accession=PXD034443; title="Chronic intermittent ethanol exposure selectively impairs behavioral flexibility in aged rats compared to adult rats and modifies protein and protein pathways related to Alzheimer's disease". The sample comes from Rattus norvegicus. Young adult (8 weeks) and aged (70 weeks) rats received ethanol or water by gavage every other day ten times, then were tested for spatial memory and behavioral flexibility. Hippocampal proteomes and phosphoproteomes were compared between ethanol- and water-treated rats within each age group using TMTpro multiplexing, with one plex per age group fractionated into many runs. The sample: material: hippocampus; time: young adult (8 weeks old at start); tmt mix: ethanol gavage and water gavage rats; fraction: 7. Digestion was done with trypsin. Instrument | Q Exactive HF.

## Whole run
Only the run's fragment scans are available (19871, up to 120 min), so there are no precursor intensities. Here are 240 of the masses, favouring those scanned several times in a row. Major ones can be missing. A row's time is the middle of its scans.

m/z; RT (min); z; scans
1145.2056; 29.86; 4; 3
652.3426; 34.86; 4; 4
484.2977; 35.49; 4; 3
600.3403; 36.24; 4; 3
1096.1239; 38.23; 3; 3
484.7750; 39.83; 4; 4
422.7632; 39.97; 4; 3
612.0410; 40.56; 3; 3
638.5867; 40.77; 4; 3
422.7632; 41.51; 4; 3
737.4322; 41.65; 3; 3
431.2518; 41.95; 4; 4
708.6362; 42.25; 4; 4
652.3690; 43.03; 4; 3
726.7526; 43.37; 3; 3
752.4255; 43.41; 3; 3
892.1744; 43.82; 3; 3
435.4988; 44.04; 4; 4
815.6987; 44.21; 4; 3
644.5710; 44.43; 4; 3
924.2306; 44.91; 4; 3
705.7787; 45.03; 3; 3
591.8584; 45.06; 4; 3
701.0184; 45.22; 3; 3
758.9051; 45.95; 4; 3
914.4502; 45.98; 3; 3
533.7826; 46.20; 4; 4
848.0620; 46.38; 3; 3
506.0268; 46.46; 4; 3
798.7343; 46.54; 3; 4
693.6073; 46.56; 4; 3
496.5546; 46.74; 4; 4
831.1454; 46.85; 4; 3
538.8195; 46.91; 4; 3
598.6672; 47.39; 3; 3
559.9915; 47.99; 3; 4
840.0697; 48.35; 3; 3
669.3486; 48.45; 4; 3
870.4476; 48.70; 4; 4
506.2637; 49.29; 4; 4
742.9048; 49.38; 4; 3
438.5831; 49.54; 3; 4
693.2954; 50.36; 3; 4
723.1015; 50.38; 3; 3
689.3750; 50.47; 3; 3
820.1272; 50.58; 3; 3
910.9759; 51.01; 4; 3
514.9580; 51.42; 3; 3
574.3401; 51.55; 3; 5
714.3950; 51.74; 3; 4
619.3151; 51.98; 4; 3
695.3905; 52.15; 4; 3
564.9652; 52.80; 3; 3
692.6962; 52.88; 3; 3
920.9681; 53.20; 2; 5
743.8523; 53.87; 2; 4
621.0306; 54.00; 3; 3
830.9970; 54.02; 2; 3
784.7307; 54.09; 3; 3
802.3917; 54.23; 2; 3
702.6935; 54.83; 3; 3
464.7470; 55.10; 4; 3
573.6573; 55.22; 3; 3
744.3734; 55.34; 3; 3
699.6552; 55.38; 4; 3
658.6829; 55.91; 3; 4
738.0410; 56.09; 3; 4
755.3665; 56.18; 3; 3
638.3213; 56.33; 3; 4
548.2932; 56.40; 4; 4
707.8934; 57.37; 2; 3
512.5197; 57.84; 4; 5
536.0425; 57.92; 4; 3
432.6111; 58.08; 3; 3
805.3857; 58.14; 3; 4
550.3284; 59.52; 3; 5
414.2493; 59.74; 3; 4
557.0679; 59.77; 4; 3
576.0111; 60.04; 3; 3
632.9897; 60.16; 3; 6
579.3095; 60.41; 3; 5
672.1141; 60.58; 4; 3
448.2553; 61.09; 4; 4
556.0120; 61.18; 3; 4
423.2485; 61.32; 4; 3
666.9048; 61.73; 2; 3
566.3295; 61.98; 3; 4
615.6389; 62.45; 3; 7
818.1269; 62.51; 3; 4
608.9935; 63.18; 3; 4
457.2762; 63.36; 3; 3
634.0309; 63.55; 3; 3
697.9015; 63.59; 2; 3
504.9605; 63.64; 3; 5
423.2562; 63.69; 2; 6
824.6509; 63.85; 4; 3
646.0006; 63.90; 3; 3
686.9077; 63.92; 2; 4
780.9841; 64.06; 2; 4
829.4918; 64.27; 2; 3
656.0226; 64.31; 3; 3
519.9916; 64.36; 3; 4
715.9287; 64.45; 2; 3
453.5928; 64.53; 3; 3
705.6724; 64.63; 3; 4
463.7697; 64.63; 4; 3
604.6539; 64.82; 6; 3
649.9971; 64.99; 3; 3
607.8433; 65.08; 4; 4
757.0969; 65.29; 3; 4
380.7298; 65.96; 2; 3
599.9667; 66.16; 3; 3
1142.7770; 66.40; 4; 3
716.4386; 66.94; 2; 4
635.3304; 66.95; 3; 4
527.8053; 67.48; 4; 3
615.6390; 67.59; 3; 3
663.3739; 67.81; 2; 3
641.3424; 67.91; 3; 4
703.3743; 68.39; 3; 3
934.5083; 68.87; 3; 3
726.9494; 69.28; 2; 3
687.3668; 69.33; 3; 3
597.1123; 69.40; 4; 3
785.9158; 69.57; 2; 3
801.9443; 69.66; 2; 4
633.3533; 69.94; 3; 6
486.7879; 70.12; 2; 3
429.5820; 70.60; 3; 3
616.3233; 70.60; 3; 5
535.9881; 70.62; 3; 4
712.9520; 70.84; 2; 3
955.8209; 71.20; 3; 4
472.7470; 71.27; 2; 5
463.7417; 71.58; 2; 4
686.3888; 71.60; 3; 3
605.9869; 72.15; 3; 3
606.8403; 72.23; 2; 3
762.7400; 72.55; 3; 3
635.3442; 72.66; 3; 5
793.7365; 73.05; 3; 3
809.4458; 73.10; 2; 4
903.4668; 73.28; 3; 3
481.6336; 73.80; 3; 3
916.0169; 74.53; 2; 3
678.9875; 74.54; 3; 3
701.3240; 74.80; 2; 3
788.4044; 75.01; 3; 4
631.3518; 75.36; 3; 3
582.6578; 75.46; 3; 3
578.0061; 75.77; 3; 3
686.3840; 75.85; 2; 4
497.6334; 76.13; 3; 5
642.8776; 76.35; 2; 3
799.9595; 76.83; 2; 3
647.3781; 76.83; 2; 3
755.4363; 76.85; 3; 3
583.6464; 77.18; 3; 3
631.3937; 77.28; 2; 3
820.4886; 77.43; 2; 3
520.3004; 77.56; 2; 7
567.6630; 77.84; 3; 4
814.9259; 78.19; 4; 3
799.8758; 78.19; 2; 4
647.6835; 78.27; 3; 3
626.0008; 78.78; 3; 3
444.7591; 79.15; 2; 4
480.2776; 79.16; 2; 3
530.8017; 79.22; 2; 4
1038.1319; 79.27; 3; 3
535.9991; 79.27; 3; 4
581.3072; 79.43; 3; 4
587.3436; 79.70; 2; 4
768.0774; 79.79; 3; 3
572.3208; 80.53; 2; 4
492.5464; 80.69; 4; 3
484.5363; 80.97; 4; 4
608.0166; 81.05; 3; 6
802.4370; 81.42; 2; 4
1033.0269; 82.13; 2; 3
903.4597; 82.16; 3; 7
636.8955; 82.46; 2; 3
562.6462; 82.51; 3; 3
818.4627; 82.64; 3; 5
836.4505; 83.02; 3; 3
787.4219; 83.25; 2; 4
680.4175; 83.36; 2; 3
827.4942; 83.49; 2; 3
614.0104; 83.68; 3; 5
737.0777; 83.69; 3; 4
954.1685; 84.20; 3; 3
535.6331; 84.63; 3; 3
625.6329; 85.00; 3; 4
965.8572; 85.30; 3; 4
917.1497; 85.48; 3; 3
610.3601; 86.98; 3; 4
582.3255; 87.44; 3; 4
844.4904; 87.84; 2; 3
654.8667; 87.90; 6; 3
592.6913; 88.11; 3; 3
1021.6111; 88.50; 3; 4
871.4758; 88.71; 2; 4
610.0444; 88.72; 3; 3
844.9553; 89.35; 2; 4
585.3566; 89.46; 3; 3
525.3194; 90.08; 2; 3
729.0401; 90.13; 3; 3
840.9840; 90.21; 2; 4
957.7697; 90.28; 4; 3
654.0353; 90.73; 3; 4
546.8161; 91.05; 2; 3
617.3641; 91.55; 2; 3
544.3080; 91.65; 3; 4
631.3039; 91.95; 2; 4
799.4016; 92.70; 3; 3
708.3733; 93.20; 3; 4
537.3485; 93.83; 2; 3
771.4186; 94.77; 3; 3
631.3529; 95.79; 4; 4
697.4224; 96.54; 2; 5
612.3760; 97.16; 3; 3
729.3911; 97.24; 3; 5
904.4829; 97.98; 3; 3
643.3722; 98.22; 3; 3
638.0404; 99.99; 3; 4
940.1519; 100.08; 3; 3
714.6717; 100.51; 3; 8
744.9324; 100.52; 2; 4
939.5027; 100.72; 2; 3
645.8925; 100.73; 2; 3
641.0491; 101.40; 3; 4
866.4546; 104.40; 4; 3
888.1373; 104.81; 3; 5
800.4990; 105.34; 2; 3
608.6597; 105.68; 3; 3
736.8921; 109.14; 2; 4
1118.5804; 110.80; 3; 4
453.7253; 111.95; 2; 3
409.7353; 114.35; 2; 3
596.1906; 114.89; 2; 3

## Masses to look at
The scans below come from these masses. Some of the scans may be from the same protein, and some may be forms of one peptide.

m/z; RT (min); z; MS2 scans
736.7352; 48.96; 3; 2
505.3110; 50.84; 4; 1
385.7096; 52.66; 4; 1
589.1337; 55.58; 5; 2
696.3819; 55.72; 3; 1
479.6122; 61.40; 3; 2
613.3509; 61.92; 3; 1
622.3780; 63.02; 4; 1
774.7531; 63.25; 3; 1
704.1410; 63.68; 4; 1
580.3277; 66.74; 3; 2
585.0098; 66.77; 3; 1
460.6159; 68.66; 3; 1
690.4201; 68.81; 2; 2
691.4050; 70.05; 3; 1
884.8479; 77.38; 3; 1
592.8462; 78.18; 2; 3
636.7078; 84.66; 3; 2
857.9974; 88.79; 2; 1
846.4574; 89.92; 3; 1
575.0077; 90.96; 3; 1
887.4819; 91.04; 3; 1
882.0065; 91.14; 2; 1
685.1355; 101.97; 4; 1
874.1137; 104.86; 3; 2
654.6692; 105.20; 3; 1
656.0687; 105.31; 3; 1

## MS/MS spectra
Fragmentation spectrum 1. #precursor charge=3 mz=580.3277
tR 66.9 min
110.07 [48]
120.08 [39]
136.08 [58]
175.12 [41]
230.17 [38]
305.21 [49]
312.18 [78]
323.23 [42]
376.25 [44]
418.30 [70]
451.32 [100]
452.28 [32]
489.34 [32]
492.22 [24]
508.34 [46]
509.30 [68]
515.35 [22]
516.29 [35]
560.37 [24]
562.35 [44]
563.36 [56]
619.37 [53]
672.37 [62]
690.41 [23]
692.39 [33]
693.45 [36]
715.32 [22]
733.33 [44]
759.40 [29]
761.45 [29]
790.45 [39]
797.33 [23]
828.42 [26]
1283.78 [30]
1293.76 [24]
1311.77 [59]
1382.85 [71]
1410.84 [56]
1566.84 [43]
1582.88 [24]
Suggested sequence: [TMTpro]-GFYSSQAIEK[TMTpro] with an M+1 precursor (prob. 0.98)
Source protein: SMCR8-C9orf72 complex subunit (Smcr8, D3ZJR6)
Annotation: 451.32 y1+, 509.30 b2+, 672.37 b3+, 136.08 immonium Y, 563.36 y2-H2O+ iso1, 305.21 whole tag, 562.35 y2-H2O+, 120.08 immonium F, 693.45 y3+, 759.40 b4+, 828.42 b5-H2O+

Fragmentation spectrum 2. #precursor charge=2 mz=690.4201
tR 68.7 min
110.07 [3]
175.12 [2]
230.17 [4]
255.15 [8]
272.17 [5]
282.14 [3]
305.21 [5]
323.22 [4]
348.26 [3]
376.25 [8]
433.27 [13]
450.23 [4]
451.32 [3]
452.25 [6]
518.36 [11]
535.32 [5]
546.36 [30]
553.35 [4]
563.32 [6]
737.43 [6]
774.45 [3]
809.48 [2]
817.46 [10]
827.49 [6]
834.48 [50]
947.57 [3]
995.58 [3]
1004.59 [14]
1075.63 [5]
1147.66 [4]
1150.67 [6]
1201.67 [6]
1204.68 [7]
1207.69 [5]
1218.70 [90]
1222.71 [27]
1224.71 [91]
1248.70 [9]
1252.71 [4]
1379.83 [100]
Suggested sequence: [TMTpro]-AGLPPSPALPR (prob. 0.99)
Source protein: Synaptopodin (Synpo, Q9Z327)
Annotation: 1379.83 precursor+, 834.48 y8+, 546.36 b3+, 1004.59 y10+, 433.27 b2+, 518.36 a3+, 817.46 y8-NH3+, 376.25 b1+, 255.15 y2-NH3+, 563.32 internal PPSPAL, 737.43 y7+, 827.49 b6+, 272.17 y2+, 305.21 whole tag, 553.35 y5+, 450.23 internal PPSPA, 348.26 a1+, 995.58 b8+, 282.14 internal PPS, 947.57 y9+, 809.48 b6-H2O+, 175.12 y1+

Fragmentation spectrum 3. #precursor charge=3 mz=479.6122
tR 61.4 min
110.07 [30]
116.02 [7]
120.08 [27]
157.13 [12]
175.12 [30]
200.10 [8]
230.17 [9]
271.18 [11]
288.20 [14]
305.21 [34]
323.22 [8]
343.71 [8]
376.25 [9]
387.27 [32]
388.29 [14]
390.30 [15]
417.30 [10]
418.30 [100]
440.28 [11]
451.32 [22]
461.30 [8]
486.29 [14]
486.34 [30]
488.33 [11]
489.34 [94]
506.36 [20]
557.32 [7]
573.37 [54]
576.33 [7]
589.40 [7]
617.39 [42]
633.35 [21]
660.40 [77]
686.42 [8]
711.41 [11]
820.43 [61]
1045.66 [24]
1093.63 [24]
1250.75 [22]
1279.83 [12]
Suggested sequence: [TMTpro]-LAQC[Carbamidomethyl]SSVVIR (prob. 0.99)
Source protein: Diacylglycerol kinase beta (Dgkb, P49621)
Annotation: 418.30 b1+, 489.34 b2+, 660.40 y6+, 820.43 y7+, 573.37 y5+, 617.39 b3+, 305.21 whole tag, 387.27 y3+, 175.12 y1+, 486.34 y4+, 390.30 a1+, 288.20 y2+, 271.18 y2-NH3+, 200.10 internal AQ, 589.40 a3+

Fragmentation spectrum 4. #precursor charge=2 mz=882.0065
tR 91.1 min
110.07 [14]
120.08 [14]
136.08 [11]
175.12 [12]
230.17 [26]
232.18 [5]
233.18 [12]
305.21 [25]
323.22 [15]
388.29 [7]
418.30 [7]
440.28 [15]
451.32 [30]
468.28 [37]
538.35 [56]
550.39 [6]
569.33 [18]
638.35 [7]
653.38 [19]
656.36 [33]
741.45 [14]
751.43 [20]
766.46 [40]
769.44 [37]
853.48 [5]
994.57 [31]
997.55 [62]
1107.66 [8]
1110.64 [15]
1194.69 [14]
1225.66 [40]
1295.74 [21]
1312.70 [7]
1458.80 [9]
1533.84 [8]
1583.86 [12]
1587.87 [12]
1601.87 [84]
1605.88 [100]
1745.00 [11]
Suggested sequence: [TMTpro]-YTSILDLDSK[TMTpro] (prob. 0.99)
Source protein: SMCR8-C9orf72 complex subunit (Smcr8, D3ZJR6)
Annotation: 997.55 b6+, 538.35 y2+, 1225.66 b8+, 766.46 y4+, 468.28 b1+, 769.44 b4+, 656.36 b3+, 994.57 y6+, 451.32 y1+, 305.21 whole tag, 1295.74 y9+, 751.43 b4-H2O+, 653.38 y3+, 569.33 b2+, 440.28 a1+, 1110.64 b7+, 741.45 a4+, 1194.69 y8+, 136.08 immonium Y, 1107.66 y7+, 1312.70 b9+, 638.35 b3-H2O+

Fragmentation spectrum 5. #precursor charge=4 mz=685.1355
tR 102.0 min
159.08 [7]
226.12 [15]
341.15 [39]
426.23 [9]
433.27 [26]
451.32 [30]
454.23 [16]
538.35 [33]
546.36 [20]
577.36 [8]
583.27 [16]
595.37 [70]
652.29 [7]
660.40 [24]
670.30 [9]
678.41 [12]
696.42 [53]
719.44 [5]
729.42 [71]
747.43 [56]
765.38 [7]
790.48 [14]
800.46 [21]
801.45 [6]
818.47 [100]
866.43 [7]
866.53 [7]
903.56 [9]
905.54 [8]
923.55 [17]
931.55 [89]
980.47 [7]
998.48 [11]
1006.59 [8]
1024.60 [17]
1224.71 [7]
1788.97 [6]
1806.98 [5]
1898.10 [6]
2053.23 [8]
Suggested sequence: [TMTpro]-QLNSALPQDIESLTGGLTGSK[TMTpro] (prob. 0.99)
Source protein: PTPRF interacting protein alpha 2 (Ppfia2, A0A8I6AM56)
Annotation: 818.47 b5+, 931.55 b6+, 729.42 b4-H2O+, 595.37 y3+, 747.43 b4+, 696.42 y4+, 341.15 internal PQD, 538.35 y2+, 451.32 y1+, 433.27 b1+, 660.40 b3+, 800.46 b5-H2O+, 546.36 b2+, 923.55 y7+, 1024.60 y8+, 454.23 internal LPQD, 583.27 internal PQDIE, 226.12 internal PQ, 790.48 a5+, 678.41 y4-H2O+, 670.30 internal PQDIES, 903.56 a6+, 905.54 y7-H2O+, 1006.59 y8-H2O+, 577.36 y3-H2O+, 866.53 y6+, 159.08 internal SA, 1224.71 y10+, 1788.97 y15-H2O+, 801.45 b5-NH3+, 1806.98 y15+, 719.44 a4+

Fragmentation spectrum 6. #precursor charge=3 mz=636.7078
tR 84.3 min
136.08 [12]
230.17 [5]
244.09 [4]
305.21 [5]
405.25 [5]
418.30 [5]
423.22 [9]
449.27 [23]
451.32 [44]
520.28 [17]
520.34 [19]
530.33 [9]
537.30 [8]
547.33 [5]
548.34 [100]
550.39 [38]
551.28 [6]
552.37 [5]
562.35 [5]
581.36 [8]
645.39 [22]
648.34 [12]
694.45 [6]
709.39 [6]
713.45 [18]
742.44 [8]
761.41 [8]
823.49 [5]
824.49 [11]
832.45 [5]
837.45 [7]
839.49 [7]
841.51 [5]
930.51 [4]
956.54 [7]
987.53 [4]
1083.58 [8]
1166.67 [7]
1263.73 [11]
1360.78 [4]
Suggested sequence: [TMTpro]-GSVPPPLDQYVK[TMTpro] (prob. 0.99)
Source protein: CLPTM1 regulator of GABA type A receptor forward trafficking (Clptm1, A0ABK0M049)
Annotation: 548.34 b3+, 451.32 y1+, 550.39 y2+, 449.27 b2+, 645.39 b4+, 520.34 a3+, 713.45 y3+, 520.28 internal PPPLD, 136.08 immonium Y, 648.34 internal PPPLDQ, 1263.73 y8+, 824.49 y4-NH3+, 530.33 b3-H2O+, 423.22 internal PPLD, 742.44 b5+, 839.49 b6+, 1166.67 y7+, 956.54 y5+, 551.28 internal PPLDQ, 305.21 whole tag, 841.51 y4+, 405.25 internal PPPL, 1360.78 y9+, 244.09 internal DQ

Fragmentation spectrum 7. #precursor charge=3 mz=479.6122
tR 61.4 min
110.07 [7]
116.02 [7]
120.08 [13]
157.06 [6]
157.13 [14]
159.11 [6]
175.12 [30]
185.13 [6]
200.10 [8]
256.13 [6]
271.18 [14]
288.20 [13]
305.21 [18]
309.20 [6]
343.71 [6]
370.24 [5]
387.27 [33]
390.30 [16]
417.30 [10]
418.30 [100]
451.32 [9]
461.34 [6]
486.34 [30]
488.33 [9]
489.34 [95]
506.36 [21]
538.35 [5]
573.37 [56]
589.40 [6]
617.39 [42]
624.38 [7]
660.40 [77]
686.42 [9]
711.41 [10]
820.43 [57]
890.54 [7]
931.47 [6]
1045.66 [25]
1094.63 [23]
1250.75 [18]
The same precursor as scan 3 and at about the same time. The peaks in common include scan 3's b3+, y1+, y2+, y3+, y4+, y5+, y6+ and y7+.
Suggested sequence: [TMTpro]-LAQC[Carbamidomethyl]SSVVIR (prob. 0.99)
Source protein: Diacylglycerol kinase beta (Dgkb, P49621)
Annotation: 418.30 b1+, 489.34 b2+, 660.40 y6+, 820.43 y7+, 573.37 y5+, 617.39 b3+, 387.27 y3+, 486.34 y4+, 175.12 y1+, 305.21 whole tag, 390.30 a1+, 271.18 y2-NH3+, 288.20 y2+, 200.10 internal AQ, 461.34 a2+, 931.47 y8-NH3+, 589.40 a3+, 370.24 y3-NH3+

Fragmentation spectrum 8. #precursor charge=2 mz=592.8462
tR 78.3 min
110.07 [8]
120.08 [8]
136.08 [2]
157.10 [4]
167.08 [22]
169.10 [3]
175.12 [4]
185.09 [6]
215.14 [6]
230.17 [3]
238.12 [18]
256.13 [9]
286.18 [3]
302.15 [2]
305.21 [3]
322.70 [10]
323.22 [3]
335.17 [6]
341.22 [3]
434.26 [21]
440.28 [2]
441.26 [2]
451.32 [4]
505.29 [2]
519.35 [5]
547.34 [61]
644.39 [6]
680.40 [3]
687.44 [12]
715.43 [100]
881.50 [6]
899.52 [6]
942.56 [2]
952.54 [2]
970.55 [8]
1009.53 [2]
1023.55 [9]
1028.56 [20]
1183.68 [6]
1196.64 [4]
Suggested sequence: none found

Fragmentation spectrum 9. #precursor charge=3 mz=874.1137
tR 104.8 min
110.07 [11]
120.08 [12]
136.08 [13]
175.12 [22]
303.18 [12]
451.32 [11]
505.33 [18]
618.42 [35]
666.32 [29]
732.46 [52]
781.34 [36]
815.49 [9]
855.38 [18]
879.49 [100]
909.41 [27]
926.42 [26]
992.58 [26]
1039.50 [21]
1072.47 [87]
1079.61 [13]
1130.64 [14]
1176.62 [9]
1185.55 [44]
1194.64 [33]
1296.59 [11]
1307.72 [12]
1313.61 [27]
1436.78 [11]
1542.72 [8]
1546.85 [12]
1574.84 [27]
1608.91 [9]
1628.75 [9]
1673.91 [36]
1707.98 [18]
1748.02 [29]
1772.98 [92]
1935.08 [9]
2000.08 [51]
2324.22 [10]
Suggested sequence: [TMTpro]-SLLNM[Oxidation]LSDLQIYQDSFEQR (prob. 0.99)
Source protein: Cullin-4B (Cul4b, A6JMK5)
Annotation: 879.49 b5+, 1072.47 y8+, 732.46 b4+, 1185.55 y9+, 781.34 y6+, 618.42 b3+, 1194.64 b8+, 666.32 y5+, 1313.61 y10+, 909.41 y7+, 992.58 b6+, 175.12 y1+, 505.33 b2+, 1130.64 b8-CH4SO+, 136.08 immonium Y, 1079.61 b7+, 303.18 y2+, 120.08 immonium F, 1307.72 b9+, 1296.59 y10-NH3+, 1628.75 y13+, 815.49 b5-CH4SO+, 1176.62 b8-H2O+

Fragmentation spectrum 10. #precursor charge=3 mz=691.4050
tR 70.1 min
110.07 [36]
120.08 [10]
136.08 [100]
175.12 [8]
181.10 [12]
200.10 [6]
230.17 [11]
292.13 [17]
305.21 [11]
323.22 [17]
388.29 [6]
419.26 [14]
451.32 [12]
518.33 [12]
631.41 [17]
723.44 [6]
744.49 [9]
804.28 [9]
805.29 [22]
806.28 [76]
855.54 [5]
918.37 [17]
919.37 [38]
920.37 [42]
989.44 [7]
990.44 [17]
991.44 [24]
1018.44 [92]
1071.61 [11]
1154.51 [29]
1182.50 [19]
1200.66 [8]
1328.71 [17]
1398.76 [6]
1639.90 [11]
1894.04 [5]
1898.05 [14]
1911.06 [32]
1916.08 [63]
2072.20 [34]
Suggested sequence: [TMTpro]-NVLIQESETFRK[TMTpro] (prob. 0.90)
Source protein: PTPRF interacting protein alpha 2 (Ppfia2, A0A8I6AM56)
Annotation: 2072.20 precursor+, 1328.71 y8+, 631.41 b3+, 419.26 b1+, 518.33 b2+, 451.32 y1+, 305.21 whole tag, 1071.61 y6+, 120.08 immonium F, 744.49 b4+, 1200.66 y7+, 855.54 y4+

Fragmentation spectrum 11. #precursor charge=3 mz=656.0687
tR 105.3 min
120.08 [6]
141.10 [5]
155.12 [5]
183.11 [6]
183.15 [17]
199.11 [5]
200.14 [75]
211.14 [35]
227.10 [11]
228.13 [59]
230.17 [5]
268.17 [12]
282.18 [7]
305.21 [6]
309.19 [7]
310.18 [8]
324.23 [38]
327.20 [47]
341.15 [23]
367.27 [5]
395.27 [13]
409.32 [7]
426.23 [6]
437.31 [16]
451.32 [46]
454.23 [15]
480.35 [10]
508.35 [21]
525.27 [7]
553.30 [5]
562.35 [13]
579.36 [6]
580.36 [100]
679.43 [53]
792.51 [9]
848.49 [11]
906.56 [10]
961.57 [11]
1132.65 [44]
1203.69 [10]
Suggested sequence: NLVPLLLAPENLVEK[TMTpro] (prob. 0.99)
Source protein: Atlastin GTPase 2 (Atl2, A0ABK0L7Q4)
Annotation: 580.36 y2+, 200.14 a2+, 228.13 b2+, 679.43 y3+, 327.20 b3+, 451.32 y1+, 1132.65 y7+, 324.23 internal PLL, 211.14 internal PL, 341.15 internal PEN, 508.35 internal PLLLA, 183.15 internal PL-CO, 437.31 internal PLLL, 454.23 internal PENL, 562.35 y2-H2O+, 395.27 internal LLAP, 227.10 internal PE, 1203.69 y8+, 906.56 y5+, 792.51 y4+, 310.18 b3-NH3+, 309.19 b3-H2O+, 282.18 internal LAP, 305.21 whole tag, 553.30 internal PENLV, 199.11 internal PE-CO

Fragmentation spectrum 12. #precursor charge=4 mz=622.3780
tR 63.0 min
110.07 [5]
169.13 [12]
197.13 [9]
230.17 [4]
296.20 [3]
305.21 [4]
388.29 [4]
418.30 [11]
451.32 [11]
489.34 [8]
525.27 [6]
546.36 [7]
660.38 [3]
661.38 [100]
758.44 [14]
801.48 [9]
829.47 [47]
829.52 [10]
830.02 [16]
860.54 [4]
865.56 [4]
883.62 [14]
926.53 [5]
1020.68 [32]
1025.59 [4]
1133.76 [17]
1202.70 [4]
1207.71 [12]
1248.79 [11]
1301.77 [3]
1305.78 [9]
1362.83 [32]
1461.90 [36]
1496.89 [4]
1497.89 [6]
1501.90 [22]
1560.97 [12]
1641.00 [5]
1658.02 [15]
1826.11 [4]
Suggested sequence: [TMTpro]-LAGDPAPVVNDIHK[TMTpro]K[TMTpro] (prob. 0.99)
Source protein: Dystroglycan 1 (Dag1, F1M8K0)
Annotation: 661.38 b4+, 829.47 b6+, 1461.90 y7+, 1020.68 y3+, 1362.83 y6+, 1133.76 y4+, 830.02 y9++ iso1, 1658.02 y9+, 883.62 y2+, 758.44 b5+, 1560.97 y8+, 169.13 internal PV-CO, 418.30 b1+, 1248.79 y5+, 451.32 y1+, 829.52 y9++, 197.13 internal PV, 801.48 a6+, 489.34 b2+, 546.36 b3+, 525.27 internal PVVND, 110.07 immonium H, 1641.00 y9-NH3+, 926.53 b7+, 305.21 whole tag, 1025.59 b8+, 1826.11 y11+, 296.20 internal PVV

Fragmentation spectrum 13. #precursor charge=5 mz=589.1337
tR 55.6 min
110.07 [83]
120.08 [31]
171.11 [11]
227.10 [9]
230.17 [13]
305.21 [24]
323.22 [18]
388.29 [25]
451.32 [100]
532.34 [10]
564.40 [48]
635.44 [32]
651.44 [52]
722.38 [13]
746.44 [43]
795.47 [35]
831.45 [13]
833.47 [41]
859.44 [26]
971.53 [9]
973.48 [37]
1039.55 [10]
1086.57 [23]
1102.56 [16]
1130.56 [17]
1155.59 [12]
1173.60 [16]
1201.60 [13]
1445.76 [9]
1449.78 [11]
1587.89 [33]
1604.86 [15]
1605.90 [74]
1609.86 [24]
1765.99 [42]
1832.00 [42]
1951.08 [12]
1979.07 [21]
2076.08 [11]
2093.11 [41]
Suggested sequence: K[TMTpro]C[Carbamidomethyl]EHNLSK[TMTpro]PEFNPTSIK[TMTpro] (prob. 0.95)
Source protein: Dynactin subunit 4 (Dctn4, Q9QUR2)
Annotation: 451.32 y1+, 110.07 immonium H, 1605.90 b8+, 651.44 y3+, 564.40 y2+, 746.44 internal SK[TMTpro]PE, 1832.00 b10+, 2093.11 b12+, 973.48 b5+, 1587.89 b8-H2O+, 120.08 immonium F, 859.44 b4+, 305.21 whole tag, 1086.57 b6+, 1979.07 b11+, 1173.60 b7+, 831.45 a4+, 722.38 b3+, 1951.08 a11+, 1155.59 b7-H2O+, 2076.08 b12-NH3+, 227.10 internal PE

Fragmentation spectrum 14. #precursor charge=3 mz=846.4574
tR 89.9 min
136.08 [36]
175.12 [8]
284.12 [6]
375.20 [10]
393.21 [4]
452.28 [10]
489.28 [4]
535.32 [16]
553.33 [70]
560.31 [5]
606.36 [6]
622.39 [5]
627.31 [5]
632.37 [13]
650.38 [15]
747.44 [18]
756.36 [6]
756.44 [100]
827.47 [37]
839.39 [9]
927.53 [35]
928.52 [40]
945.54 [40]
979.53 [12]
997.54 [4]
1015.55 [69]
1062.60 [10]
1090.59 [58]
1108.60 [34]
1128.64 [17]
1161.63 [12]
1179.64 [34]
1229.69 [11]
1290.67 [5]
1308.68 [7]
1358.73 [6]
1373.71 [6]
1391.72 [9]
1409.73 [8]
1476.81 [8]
Suggested sequence: [TMTpro]-FTPPPTYAETLSTAPVASQVR (prob. 0.99)
Source protein: Synaptopodin (Synpo, Q9Z327)
Annotation: 756.44 y7+, 553.33 b2+, 1015.55 y10+, 1090.59 b7-H2O+, 928.52 y9+, 945.54 b6+, 827.47 y8+, 136.08 immonium Y, 927.53 b6-H2O+, 1179.64 b8+, 1108.60 b7+, 747.44 b4+, 1128.64 y11+, 535.32 b2-H2O+, 650.38 b3+, 632.37 b3-H2O+, 1161.63 b8-H2O+, 1229.69 y12+, 452.28 b1+, 1391.72 b10-H2O+, 1409.73 b10+, 175.12 y1+, 1308.68 b9+, 1358.73 y13+, 622.39 a3+, 1290.67 b9-H2O+, 560.31 y5+, 627.31 internal PPPTYA, 393.21 internal TPPP, 489.28 y4+, 997.54 y10-H2O+

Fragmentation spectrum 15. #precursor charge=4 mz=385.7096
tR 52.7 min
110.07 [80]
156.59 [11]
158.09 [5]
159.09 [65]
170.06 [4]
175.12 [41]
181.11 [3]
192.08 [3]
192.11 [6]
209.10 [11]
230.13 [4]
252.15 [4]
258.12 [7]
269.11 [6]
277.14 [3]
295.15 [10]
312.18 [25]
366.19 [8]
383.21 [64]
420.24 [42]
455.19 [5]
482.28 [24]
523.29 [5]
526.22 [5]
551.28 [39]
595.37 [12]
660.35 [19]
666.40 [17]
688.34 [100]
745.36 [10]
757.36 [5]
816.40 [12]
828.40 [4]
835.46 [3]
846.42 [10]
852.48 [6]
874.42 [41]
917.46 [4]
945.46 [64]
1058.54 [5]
Suggested sequence: [TMTpro]-DMHWALVAHR (prob. 0.99)
Source protein: Disco-interacting protein 2 homolog C (Dip2c, D3ZZB0)
Annotation: 688.34 b3+, 110.07 immonium H, 159.09 immonium W, 945.46 b5+, 383.21 y3+, 420.24 b1+, 175.12 y1+, 874.42 b4+, 551.28 b2+, 312.18 y2+, 482.28 y4+, 660.35 a3+, 666.40 y6+, 595.37 y5+, 156.59 y2++, 209.10 internal AH, 846.42 a4+, 295.15 y2-NH3+, 366.19 y3-NH3+, 258.12 internal WA, 269.11 internal MH, 852.48 y7+, 192.11 y3++, 455.19 internal MHW, 526.22 internal MHWA, 1058.54 b6+, 523.29 a2+, 158.09 y1-NH3+, 230.13 internal WA-CO, 917.46 a5+, 835.46 y7-NH3+, 181.11 internal AH-CO

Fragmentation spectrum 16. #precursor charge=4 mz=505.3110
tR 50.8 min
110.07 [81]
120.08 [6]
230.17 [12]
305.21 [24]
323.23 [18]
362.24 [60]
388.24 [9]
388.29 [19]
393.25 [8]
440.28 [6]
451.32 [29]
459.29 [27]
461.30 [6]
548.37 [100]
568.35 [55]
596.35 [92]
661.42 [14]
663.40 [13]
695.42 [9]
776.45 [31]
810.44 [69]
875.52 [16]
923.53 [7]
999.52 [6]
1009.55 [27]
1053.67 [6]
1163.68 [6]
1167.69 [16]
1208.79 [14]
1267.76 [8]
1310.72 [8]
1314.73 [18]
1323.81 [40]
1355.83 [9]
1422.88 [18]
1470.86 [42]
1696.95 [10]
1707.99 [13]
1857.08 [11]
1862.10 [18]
Suggested sequence: [TMTpro]-GPHVDLK[TMTpro]DPK[TMTpro] (prob. 0.99)
Source protein: AHNAK nucleoprotein 2 (Ahnak2, A0A8I6AAE1)
Annotation: 548.37 y2+, 596.35 b3+, 110.07 immonium H, 810.44 b5+, 362.24 b1+, 568.35 a3+, 1470.86 b8+, 1323.81 y6+, 776.45 internal DLK[TMTpro]D, 451.32 y1+, 459.29 b2+, 305.21 whole tag, 1422.88 y7+, 661.42 internal DLK[TMTpro], 1208.79 y5+, 663.40 y3+, 1355.83 b7+, 695.42 b4+, 923.53 b6+

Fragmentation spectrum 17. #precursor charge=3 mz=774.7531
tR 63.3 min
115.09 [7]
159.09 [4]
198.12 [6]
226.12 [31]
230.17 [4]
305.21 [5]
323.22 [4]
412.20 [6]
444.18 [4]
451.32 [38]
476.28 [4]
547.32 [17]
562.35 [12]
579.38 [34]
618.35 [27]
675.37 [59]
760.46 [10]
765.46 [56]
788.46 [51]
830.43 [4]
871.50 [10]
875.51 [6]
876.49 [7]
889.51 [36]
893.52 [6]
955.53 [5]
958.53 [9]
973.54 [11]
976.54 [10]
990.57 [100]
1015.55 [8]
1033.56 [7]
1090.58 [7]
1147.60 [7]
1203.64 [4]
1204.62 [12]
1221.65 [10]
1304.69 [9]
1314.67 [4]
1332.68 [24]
Suggested sequence: [TMTpro]-GGGAAGLTSGGGGQPQWQK[TMTpro] (prob. 0.99)
Source protein: SH2B adapter protein 1 (Sh2b1, Q62985)
Annotation: 990.57 y5+, 675.37 b6+, 765.46 y3+, 788.46 b7+, 451.32 y1+, 889.51 b8+, 579.38 y2+, 226.12 internal QP, 618.35 b5+, 1332.68 b14+, 547.32 b4+, 562.35 y2-NH3+, 1204.62 b13+, 973.54 y5-NH3+, 760.46 a7+, 871.50 b8-H2O+, 976.54 b9+, 958.53 b9-H2O+, 1304.69 a14+, 1015.55 b10-H2O+, 1033.56 b10+, 1090.58 b11+, 876.49 y4-NH3+, 1147.60 b12+, 893.52 y4+, 412.20 internal PQW, 198.12 internal QP-CO, 875.51 y4-H2O+, 305.21 whole tag, 1314.67 b14-H2O+, 476.28 b3+, 159.09 immonium W

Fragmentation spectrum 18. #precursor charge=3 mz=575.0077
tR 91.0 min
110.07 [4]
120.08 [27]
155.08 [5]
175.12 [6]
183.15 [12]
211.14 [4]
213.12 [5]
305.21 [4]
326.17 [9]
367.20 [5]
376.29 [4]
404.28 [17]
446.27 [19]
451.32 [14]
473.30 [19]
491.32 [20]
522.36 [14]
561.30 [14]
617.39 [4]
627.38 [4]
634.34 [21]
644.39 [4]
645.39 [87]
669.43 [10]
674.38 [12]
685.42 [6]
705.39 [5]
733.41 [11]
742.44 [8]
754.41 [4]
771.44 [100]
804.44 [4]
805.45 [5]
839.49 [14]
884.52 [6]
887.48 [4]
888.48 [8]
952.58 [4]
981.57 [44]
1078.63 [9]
Suggested sequence: [TMTpro]-VSPGPPIPLDIASR (prob. 0.99)
Source protein: Human immunodeficiency virus type I enhancer-binding protein 2 homolog (Hivep2, Q00900)
Annotation: 771.44 y7+, 645.39 b4+, 981.57 y9+, 491.32 b2+, 446.27 y4+, 473.30 b2-H2O+, 404.28 b1+, 561.30 y5+, 839.49 b6+, 674.38 y6+, 183.15 internal PI-CO, 326.17 internal PLD, 1078.63 y10+, 742.44 b5+, 884.52 y8+, 175.12 y1+, 155.08 internal PG, 305.21 whole tag, 211.14 internal PI, 754.41 y7-NH3+, 617.39 a4+, 376.29 a1+, 627.38 b4-H2O+, 952.58 b7+

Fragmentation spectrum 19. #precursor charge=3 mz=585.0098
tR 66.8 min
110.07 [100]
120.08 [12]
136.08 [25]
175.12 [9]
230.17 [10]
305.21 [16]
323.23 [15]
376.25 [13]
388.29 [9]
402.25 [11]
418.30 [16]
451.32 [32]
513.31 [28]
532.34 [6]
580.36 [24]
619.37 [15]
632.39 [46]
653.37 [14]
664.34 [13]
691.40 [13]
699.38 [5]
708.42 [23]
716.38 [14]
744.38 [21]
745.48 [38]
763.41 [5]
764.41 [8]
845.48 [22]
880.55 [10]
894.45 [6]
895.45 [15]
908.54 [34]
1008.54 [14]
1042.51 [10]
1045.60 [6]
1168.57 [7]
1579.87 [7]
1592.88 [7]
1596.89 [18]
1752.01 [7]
Suggested sequence: [TMTpro]-LVDLYHQEK[TMTpro] (prob. 0.99)
Source protein: SKI3 subunit of superkiller complex (Skic3, D3ZL50)
Annotation: 110.07 immonium H, 632.39 b3+, 745.48 b4+, 908.54 b5+, 451.32 y1+, 136.08 immonium Y, 580.36 y2+, 708.42 y3+, 845.48 y4+, 305.21 whole tag, 418.30 b1+, 1008.54 y5+, 691.40 y3-NH3+, 880.55 a5+, 1045.60 b6+

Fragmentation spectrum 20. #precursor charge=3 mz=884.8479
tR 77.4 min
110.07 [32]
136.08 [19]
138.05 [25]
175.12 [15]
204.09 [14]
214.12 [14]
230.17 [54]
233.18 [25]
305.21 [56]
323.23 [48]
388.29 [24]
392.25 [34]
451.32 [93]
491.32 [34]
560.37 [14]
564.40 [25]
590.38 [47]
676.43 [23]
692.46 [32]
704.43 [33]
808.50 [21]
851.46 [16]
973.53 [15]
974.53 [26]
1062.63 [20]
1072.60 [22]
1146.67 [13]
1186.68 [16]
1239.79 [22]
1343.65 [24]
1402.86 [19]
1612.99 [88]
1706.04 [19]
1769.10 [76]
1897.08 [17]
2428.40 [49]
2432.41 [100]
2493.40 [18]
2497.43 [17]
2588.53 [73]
Suggested sequence: [TMTpro]-SVVNM[Oxidation]ADVIYK[TMTpro]DQLK[TMTpro] with an M+1 precursor (prob. 0.99)
Source protein: ADAM metallopeptidase domain 22 (Adam22, A0A8I5Y6E8)
Annotation: 451.32 y1+, 305.21 whole tag, 590.38 b3+, 491.32 b2+, 392.25 b1+, 704.43 b4+, 692.46 y3+, 974.53 b7-CH4SO+ iso1, 564.40 y2+, 676.43 a4+, 1239.79 y5+, 1072.60 y13-NH3++, 1402.86 y6+, 136.08 immonium Y, 851.46 b5+, 973.53 b7-CH4SO+

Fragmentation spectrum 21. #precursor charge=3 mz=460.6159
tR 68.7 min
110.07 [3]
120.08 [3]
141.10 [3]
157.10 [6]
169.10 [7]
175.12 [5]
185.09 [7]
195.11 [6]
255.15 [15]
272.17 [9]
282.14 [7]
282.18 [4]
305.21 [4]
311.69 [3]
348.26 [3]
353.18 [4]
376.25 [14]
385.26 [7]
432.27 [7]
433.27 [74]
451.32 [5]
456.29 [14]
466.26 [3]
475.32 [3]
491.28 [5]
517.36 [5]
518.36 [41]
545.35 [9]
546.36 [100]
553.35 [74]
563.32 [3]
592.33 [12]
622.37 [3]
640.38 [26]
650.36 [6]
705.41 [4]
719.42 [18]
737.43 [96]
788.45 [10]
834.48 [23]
The same neutral mass as scan 2, in a different charge state and at about the same time. Recurring here: that scan's b1+, b2+, b3+, y1+, y2+, y5+, y7+ and y8+.
Suggested sequence: [TMTpro]-AGLPPSPALPR (prob. 0.99)
Source protein: Synaptopodin (Synpo, Q9Z327)
Annotation: 546.36 b3+, 737.43 y7+, 553.35 y5+, 433.27 b2+, 518.36 a3+, 640.38 y6+, 834.48 y8+, 719.42 y7-H2O+, 255.15 y2-NH3+, 456.29 y4+, 376.25 b1+, 272.17 y2+, 282.14 internal PPS, 185.09 internal PS, 385.26 y3+, 169.10 internal PA, 157.10 internal PS-CO, 195.11 internal PP, 175.12 y1+, 305.21 whole tag, 353.18 internal PSPA, 282.18 internal PAL, 622.37 y6-H2O+, 311.69 y6-H2O++, 141.10 internal PA-CO, 466.26 internal PSPAL, 348.26 a1+, 563.32 internal PPSPAL

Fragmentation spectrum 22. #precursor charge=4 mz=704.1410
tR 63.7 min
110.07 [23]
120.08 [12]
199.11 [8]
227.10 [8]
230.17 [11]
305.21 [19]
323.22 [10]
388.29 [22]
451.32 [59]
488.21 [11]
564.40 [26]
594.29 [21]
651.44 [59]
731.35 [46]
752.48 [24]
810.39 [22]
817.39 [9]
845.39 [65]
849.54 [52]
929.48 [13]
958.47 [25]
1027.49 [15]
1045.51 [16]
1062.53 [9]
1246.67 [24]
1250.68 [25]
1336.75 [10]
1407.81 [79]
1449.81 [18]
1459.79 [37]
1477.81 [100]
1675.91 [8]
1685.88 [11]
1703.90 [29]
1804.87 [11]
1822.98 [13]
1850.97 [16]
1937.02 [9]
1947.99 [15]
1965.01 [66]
Compared with scan 13, this peptide measures about 128.10 Da lighter. Recurring here: that scan's y1+, y2+ and y3+. Shifted by that mass: scan 13's b3+ to 594.29 (b2+ here), b4+ to 731.35 (b3+ here), b5+ to 845.39 (b4+ here), b6+ to 958.47 (b5+ here), b7+ to 1045.51 (b6+ here).
Suggested sequence: [TMTpro]-C[Carbamidomethyl]EHNLSK[TMTpro]PEFNPTSIK[TMTpro] (prob. 0.99)
Source protein: Dynactin subunit 4 (Dctn4, Q9QUR2)
Annotation: 1477.81 b7+, 1965.01 b11+, 845.39 b4+, 651.44 y3+, 451.32 y1+, 849.54 y5+, 731.35 b3+, 1459.79 b7-H2O+, 1703.90 b9+, 564.40 y2+, 958.47 b5+, 752.48 y4+, 110.07 immonium H, 594.29 b2+, 305.21 whole tag, 1449.81 a7+, 1045.51 b6+, 1850.97 b10+, 1947.99 b11-NH3+, 1027.49 b6-H2O+, 1822.98 a10+, 120.08 immonium F, 488.21 internal PEFN, 1336.75 y9+, 1937.02 a11+, 817.39 a4+, 1675.91 a9+, 227.10 internal PE, 199.11 internal PT

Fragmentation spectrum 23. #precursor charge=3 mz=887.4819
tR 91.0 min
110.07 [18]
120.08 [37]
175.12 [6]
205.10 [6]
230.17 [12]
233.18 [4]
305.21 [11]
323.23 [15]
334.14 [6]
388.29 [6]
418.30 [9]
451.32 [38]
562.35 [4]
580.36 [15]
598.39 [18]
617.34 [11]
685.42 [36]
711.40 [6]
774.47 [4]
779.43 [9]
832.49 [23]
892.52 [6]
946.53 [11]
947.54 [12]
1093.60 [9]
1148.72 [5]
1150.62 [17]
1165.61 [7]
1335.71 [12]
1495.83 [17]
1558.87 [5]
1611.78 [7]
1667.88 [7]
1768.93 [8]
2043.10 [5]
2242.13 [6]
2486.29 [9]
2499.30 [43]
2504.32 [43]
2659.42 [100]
Suggested sequence: [TMTpro]-LTMELTGDSMEVK[TMTpro]PIMTR (prob. 0.99)
Source protein: SDS3 homolog, SIN3A corepressor complex component (Suds3, M0RBT5)
Annotation: 1495.83 y10+, 305.21 whole tag, 617.34 y5+, 418.30 b1+, 779.43 b4+, 1768.93 y13+, 1667.88 y12+, 1611.78 b12+, 1165.61 b8+, 175.12 y1+, 892.52 b5+, 1148.72 y7+

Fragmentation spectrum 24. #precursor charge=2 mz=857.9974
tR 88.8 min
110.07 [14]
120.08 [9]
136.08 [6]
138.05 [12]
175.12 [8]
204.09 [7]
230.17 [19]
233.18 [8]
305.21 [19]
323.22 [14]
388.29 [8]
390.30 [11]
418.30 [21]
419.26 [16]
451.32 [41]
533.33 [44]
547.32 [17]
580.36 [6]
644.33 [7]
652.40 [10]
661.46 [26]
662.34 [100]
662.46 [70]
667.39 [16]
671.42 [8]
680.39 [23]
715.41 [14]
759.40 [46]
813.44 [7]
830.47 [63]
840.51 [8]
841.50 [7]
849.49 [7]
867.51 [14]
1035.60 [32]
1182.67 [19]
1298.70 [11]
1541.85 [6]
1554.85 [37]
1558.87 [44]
Suggested sequence: [TMTpro]-IDFPASLSEK[TMTpro] (prob. 0.99)
Source protein: DENN domain containing 5B (Dennd5b, A0A8I5ZYN4)
Annotation: 830.47 b5-H2O+, 533.33 b2+, 451.32 y1+, 1035.60 y7+, 680.39 b3+, 418.30 b1+, 305.21 whole tag, 1182.67 y8+, 667.39 y3+, 867.51 y5+, 390.30 a1+, 652.40 a3+, 120.08 immonium F, 849.49 precursor-NH3++, 580.36 y2+

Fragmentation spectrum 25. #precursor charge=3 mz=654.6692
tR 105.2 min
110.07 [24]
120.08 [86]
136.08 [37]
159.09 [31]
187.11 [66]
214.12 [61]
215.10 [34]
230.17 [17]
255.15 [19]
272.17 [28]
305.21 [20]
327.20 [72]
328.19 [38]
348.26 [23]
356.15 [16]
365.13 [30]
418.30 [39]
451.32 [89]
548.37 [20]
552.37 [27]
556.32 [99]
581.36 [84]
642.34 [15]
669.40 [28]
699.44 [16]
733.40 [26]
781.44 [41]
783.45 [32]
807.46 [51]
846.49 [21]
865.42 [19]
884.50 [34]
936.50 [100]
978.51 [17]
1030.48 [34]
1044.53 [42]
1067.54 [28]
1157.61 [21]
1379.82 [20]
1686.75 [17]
Suggested sequence: DVLC[Carbamidomethyl]GFLLC[Carbamidomethyl]TNIGNIPR (prob. 0.99)
Source protein: ADAM metallopeptidase domain 22 (Adam22, A0A8I5Y6E8)
Annotation: 556.32 y5+, 120.08 immonium F, 187.11 a2+, 1044.53 y9+, 328.19 b3+, 884.50 y8+, 215.10 b2+, 783.45 y7+, 365.13 internal C[Carbamidomethyl]GF, 272.17 y2+, 669.40 y6+, 1157.61 y10+, 255.15 y2-NH3+

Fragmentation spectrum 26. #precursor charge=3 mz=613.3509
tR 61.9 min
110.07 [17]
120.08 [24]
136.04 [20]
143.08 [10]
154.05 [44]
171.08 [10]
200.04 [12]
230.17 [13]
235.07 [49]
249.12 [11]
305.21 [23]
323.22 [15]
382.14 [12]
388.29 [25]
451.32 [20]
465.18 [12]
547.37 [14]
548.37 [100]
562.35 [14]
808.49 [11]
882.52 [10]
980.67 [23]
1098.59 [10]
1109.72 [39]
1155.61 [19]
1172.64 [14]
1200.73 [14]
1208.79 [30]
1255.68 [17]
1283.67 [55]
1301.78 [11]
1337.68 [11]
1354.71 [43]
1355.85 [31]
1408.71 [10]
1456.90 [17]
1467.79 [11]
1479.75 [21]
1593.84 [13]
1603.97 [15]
Suggested sequence: SM[Oxidation]FTFVEK[TMTpro]PK[TMTpro] (prob. 0.99)
Source protein: Synaptopodin (Synpo, Q9Z327)
Annotation: 548.37 y2+, 235.07 b2+, 1109.72 y4+, 1355.85 y6+, 1208.79 y5+, 120.08 immonium F, 980.67 y3+, 305.21 whole tag, 451.32 y1+, 1456.90 y7+, 1603.97 y8+, 562.35 internal EK[TMTpro], 465.18 b4-H2O+, 382.14 b3+, 808.49 internal FVEK[TMTpro], 249.12 internal FT, 171.08 b2-CH4SO+

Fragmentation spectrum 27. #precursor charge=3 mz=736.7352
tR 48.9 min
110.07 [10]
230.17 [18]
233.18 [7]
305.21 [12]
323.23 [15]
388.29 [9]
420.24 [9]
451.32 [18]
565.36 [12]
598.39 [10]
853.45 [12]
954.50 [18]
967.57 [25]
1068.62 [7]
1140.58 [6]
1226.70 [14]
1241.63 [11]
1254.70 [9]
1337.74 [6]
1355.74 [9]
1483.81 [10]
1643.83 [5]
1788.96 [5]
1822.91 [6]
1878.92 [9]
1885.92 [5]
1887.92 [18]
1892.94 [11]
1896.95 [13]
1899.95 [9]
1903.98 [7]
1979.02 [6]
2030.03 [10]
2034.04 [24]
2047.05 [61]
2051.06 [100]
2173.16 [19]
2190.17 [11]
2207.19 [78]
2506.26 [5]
Suggested sequence: [TMTpro]-DK[TMTpro]DTWTQC[Carbamidomethyl]NK[TMTpro] (prob. 0.99)
Source protein: ADAM metallopeptidase domain 22 (Adam22, A0A8I5Y6E8)
Annotation: 967.57 b3+, 451.32 y1+, 954.50 y5+, 1226.70 a5+, 305.21 whole tag, 565.36 y2+, 853.45 y4+, 1241.63 y7+, 1483.81 b7+, 1254.70 b5+, 1355.74 b6+, 420.24 b1+, 1068.62 b4+, 1337.74 b6-H2O+, 1140.58 y6+, 1788.96 y9+, 1643.83 b8+

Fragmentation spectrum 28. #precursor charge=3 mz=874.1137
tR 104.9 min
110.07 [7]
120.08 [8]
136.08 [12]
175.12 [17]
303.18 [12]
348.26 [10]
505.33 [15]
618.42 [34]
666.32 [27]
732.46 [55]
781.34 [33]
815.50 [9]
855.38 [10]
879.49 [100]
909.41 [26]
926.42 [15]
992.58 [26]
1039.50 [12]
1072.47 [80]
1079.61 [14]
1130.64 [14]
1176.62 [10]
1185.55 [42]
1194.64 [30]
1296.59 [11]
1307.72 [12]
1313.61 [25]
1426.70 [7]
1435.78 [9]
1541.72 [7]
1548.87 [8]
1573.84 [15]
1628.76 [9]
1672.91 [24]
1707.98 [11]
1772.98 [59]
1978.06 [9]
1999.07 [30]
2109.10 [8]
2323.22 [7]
Same precursor as scan 9 and at about the same time. The peaks in common include scan 9's y2+, y5+, y6+, y7+, y8+, y9+, y10+ and y13+.
Suggested sequence: [TMTpro]-SLLNM[Oxidation]LSDLQIYQDSFEQR (prob. 0.99)
Source protein: Cullin-4B (Cul4b, A6JMK5)
Annotation: 879.49 b5+, 1072.47 y8+, 732.46 b4+, 1185.55 y9+, 618.42 b3+, 781.34 y6+, 1194.64 b8+, 666.32 y5+, 909.41 y7+, 992.58 b6+, 1313.61 y10+, 175.12 y1+, 505.33 b2+, 1079.61 b7+, 1130.64 b8-CH4SO+, 1307.72 b9+, 303.18 y2+, 136.08 immonium Y, 1296.59 y10-NH3+, 1176.62 b8-H2O+, 1978.06 b15-CH4SO+, 1435.78 b10+, 1628.76 y13+, 815.50 b5-CH4SO+, 1548.87 b11+, 120.08 immonium F, 1426.70 y11+, 1541.72 y12+

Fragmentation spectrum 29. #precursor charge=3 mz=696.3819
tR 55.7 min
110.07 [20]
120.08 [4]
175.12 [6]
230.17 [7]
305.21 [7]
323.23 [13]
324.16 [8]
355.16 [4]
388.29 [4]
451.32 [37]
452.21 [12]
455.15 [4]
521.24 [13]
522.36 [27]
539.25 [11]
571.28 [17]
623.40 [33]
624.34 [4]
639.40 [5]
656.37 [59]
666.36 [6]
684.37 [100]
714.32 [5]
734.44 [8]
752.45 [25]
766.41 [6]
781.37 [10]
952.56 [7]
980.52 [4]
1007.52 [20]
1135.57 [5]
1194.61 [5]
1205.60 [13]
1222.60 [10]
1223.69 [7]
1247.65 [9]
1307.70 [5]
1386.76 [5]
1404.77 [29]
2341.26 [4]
Suggested sequence: EREVGIPPEQSLETAK[TMTpro] (prob. 0.99)
Source protein: Actin related protein 3B (Actr3b, A0ABK0LJX9)
Annotation: 684.37 b6+, 656.37 a6+, 451.32 y1+, 623.40 y3+, 522.36 y2+, 752.45 y4+, 1007.52 b9+, 571.28 b5+, 452.21 internal PPEQ, 539.25 internal PPEQS, 1222.60 b11+, 734.44 y4-H2O+, 324.16 internal PPE, 305.21 whole tag, 952.56 y6+, 666.36 b6-H2O+, 1135.57 b10+, 1194.61 a11+, 355.16 internal PEQ

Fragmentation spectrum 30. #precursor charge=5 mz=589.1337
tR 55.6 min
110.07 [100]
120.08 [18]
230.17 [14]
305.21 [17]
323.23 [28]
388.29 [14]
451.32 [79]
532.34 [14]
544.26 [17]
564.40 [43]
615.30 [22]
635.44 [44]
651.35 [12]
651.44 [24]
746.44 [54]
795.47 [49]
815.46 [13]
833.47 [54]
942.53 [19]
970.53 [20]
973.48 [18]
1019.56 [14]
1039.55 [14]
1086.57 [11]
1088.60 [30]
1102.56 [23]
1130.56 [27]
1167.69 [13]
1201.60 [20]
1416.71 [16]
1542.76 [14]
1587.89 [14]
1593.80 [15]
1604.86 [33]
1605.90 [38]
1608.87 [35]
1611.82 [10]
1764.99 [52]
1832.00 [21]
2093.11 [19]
The same precursor as scan 13 and at about the same time. Recurring here: that scan's b5+, b6+, b8+, b10+, b12+, y1+, y2+ and y3+.
Suggested sequence: K[TMTpro]C[Carbamidomethyl]EHNLSK[TMTpro]PEFNPTSIK[TMTpro] (prob. 0.75) / [TMTpro]-KC[Carbamidomethyl]EHNLSK[TMTpro]PEFNPTSIK[TMTpro] (prob. 0.25)
The peaks do not settle the modification site.
Source protein: Dynactin subunit 4 (Dctn4, Q9QUR2)
Annotation (first sequence): 110.07 immonium H, 451.32 y1+, 746.44 internal SK[TMTpro]PE, 564.40 y2+, 1605.90 b8+, 651.44 y3+, 1832.00 b10+, 2093.11 b12+, 973.48 b5+, 120.08 immonium F, 305.21 whole tag, 1587.89 b8-H2O+, 1086.57 b6+

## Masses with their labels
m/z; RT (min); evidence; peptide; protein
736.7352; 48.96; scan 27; [TMTpro]-DK[TMTpro]DTWTQC[Carbamidomethyl]NK[TMTpro]; Adam22
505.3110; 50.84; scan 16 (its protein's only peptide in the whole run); [TMTpro]-GPHVDLK[TMTpro]DPK[TMTpro]; Ahnak2 (rests on one peptide)
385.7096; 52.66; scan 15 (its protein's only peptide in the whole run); [TMTpro]-DMHWALVAHR; Dip2c (rests on one peptide)
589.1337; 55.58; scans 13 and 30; K[TMTpro]C[Carbamidomethyl]EHNLSK[TMTpro]PEFNPTSIK[TMTpro]; Dctn4
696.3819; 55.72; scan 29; EREVGIPPEQSLETAK[TMTpro]; Actr3b
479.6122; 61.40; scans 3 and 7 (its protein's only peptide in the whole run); [TMTpro]-LAQC[Carbamidomethyl]SSVVIR; Dgkb (rests on one peptide)
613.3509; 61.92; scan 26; SM[Oxidation]FTFVEK[TMTpro]PK[TMTpro]; Synpo
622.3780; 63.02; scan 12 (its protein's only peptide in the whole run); [TMTpro]-LAGDPAPVVNDIHK[TMTpro]K[TMTpro]; Dag1 (rests on one peptide)
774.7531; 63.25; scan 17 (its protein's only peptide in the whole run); [TMTpro]-GGGAAGLTSGGGGQPQWQK[TMTpro]; Sh2b1 (rests on one peptide)
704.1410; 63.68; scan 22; [TMTpro]-C[Carbamidomethyl]EHNLSK[TMTpro]PEFNPTSIK[TMTpro]; Dctn4
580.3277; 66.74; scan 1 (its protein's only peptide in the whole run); [TMTpro]-GFYSSQAIEK[TMTpro] with an M+1 precursor; Smcr8 (rests on one peptide)
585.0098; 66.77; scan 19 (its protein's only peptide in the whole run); [TMTpro]-LVDLYHQEK[TMTpro]; Skic3 (rests on one peptide)
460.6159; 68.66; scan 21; [TMTpro]-AGLPPSPALPR; Synpo
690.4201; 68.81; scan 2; [TMTpro]-AGLPPSPALPR; Synpo
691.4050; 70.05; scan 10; [TMTpro]-NVLIQESETFRK[TMTpro]; Ppfia2
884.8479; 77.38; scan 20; [TMTpro]-SVVNM[Oxidation]ADVIYK[TMTpro]DQLK[TMTpro] with an M+1 precursor; Adam22
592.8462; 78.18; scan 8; unknown; -
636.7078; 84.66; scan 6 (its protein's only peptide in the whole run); [TMTpro]-GSVPPPLDQYVK[TMTpro]; Clptm1 (rests on one peptide)
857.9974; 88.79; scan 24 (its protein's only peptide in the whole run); [TMTpro]-IDFPASLSEK[TMTpro]; Dennd5b (rests on one peptide)
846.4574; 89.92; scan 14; [TMTpro]-FTPPPTYAETLSTAPVASQVR; Synpo
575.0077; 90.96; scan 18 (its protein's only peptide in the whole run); [TMTpro]-VSPGPPIPLDIASR; Hivep2 (rests on one peptide)
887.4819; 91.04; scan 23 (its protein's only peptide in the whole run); [TMTpro]-LTMELTGDSMEVK[TMTpro]PIMTR; Suds3 (rests on one peptide)
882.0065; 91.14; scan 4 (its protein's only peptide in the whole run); [TMTpro]-YTSILDLDSK[TMTpro]; Smcr8 (rests on one peptide)
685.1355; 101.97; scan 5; [TMTpro]-QLNSALPQDIESLTGGLTGSK[TMTpro]; Ppfia2
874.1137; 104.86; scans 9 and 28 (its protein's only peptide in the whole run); [TMTpro]-SLLNM[Oxidation]LSDLQIYQDSFEQR; Cul4b (rests on one peptide)
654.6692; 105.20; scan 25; DVLC[Carbamidomethyl]GFLLC[Carbamidomethyl]TNIGNIPR; Adam22
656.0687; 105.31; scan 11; NLVPLLLAPENLVEK[TMTpro]; Atl2

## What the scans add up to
- Scans 1 and 4: 2 peptides of SMCR8-C9orf72 complex subunit (Smcr8, D3ZJR6). These scans cover residues 223-232 and 804-813 of its 935 residues.
- Scans 2, 14, 21 and 26: 3 peptides of Synaptopodin (Synpo, Q9Z327). These scans cover residues 548-568, 612-621 and 851-861 of its 931 residues.
- Scans 5 and 10: 2 peptides of PTPRF interacting protein alpha 2 (Ppfia2, A0A8I6AM56). These scans cover residues 76-96 and 499-510 of its 1261 residues.
- Scans 13, 22 and 30: 2 peptides of Dynactin subunit 4 (Dctn4, Q9QUR2). These scans cover residues 286-302 of its 467 residues.
- Scans 20, 25 and 27: 3 peptides of ADAM metallopeptidase domain 22 (Adam22, A0A8I5Y6E8). These scans cover residues 265-279, 583-592 and 594-610 of its 967 residues.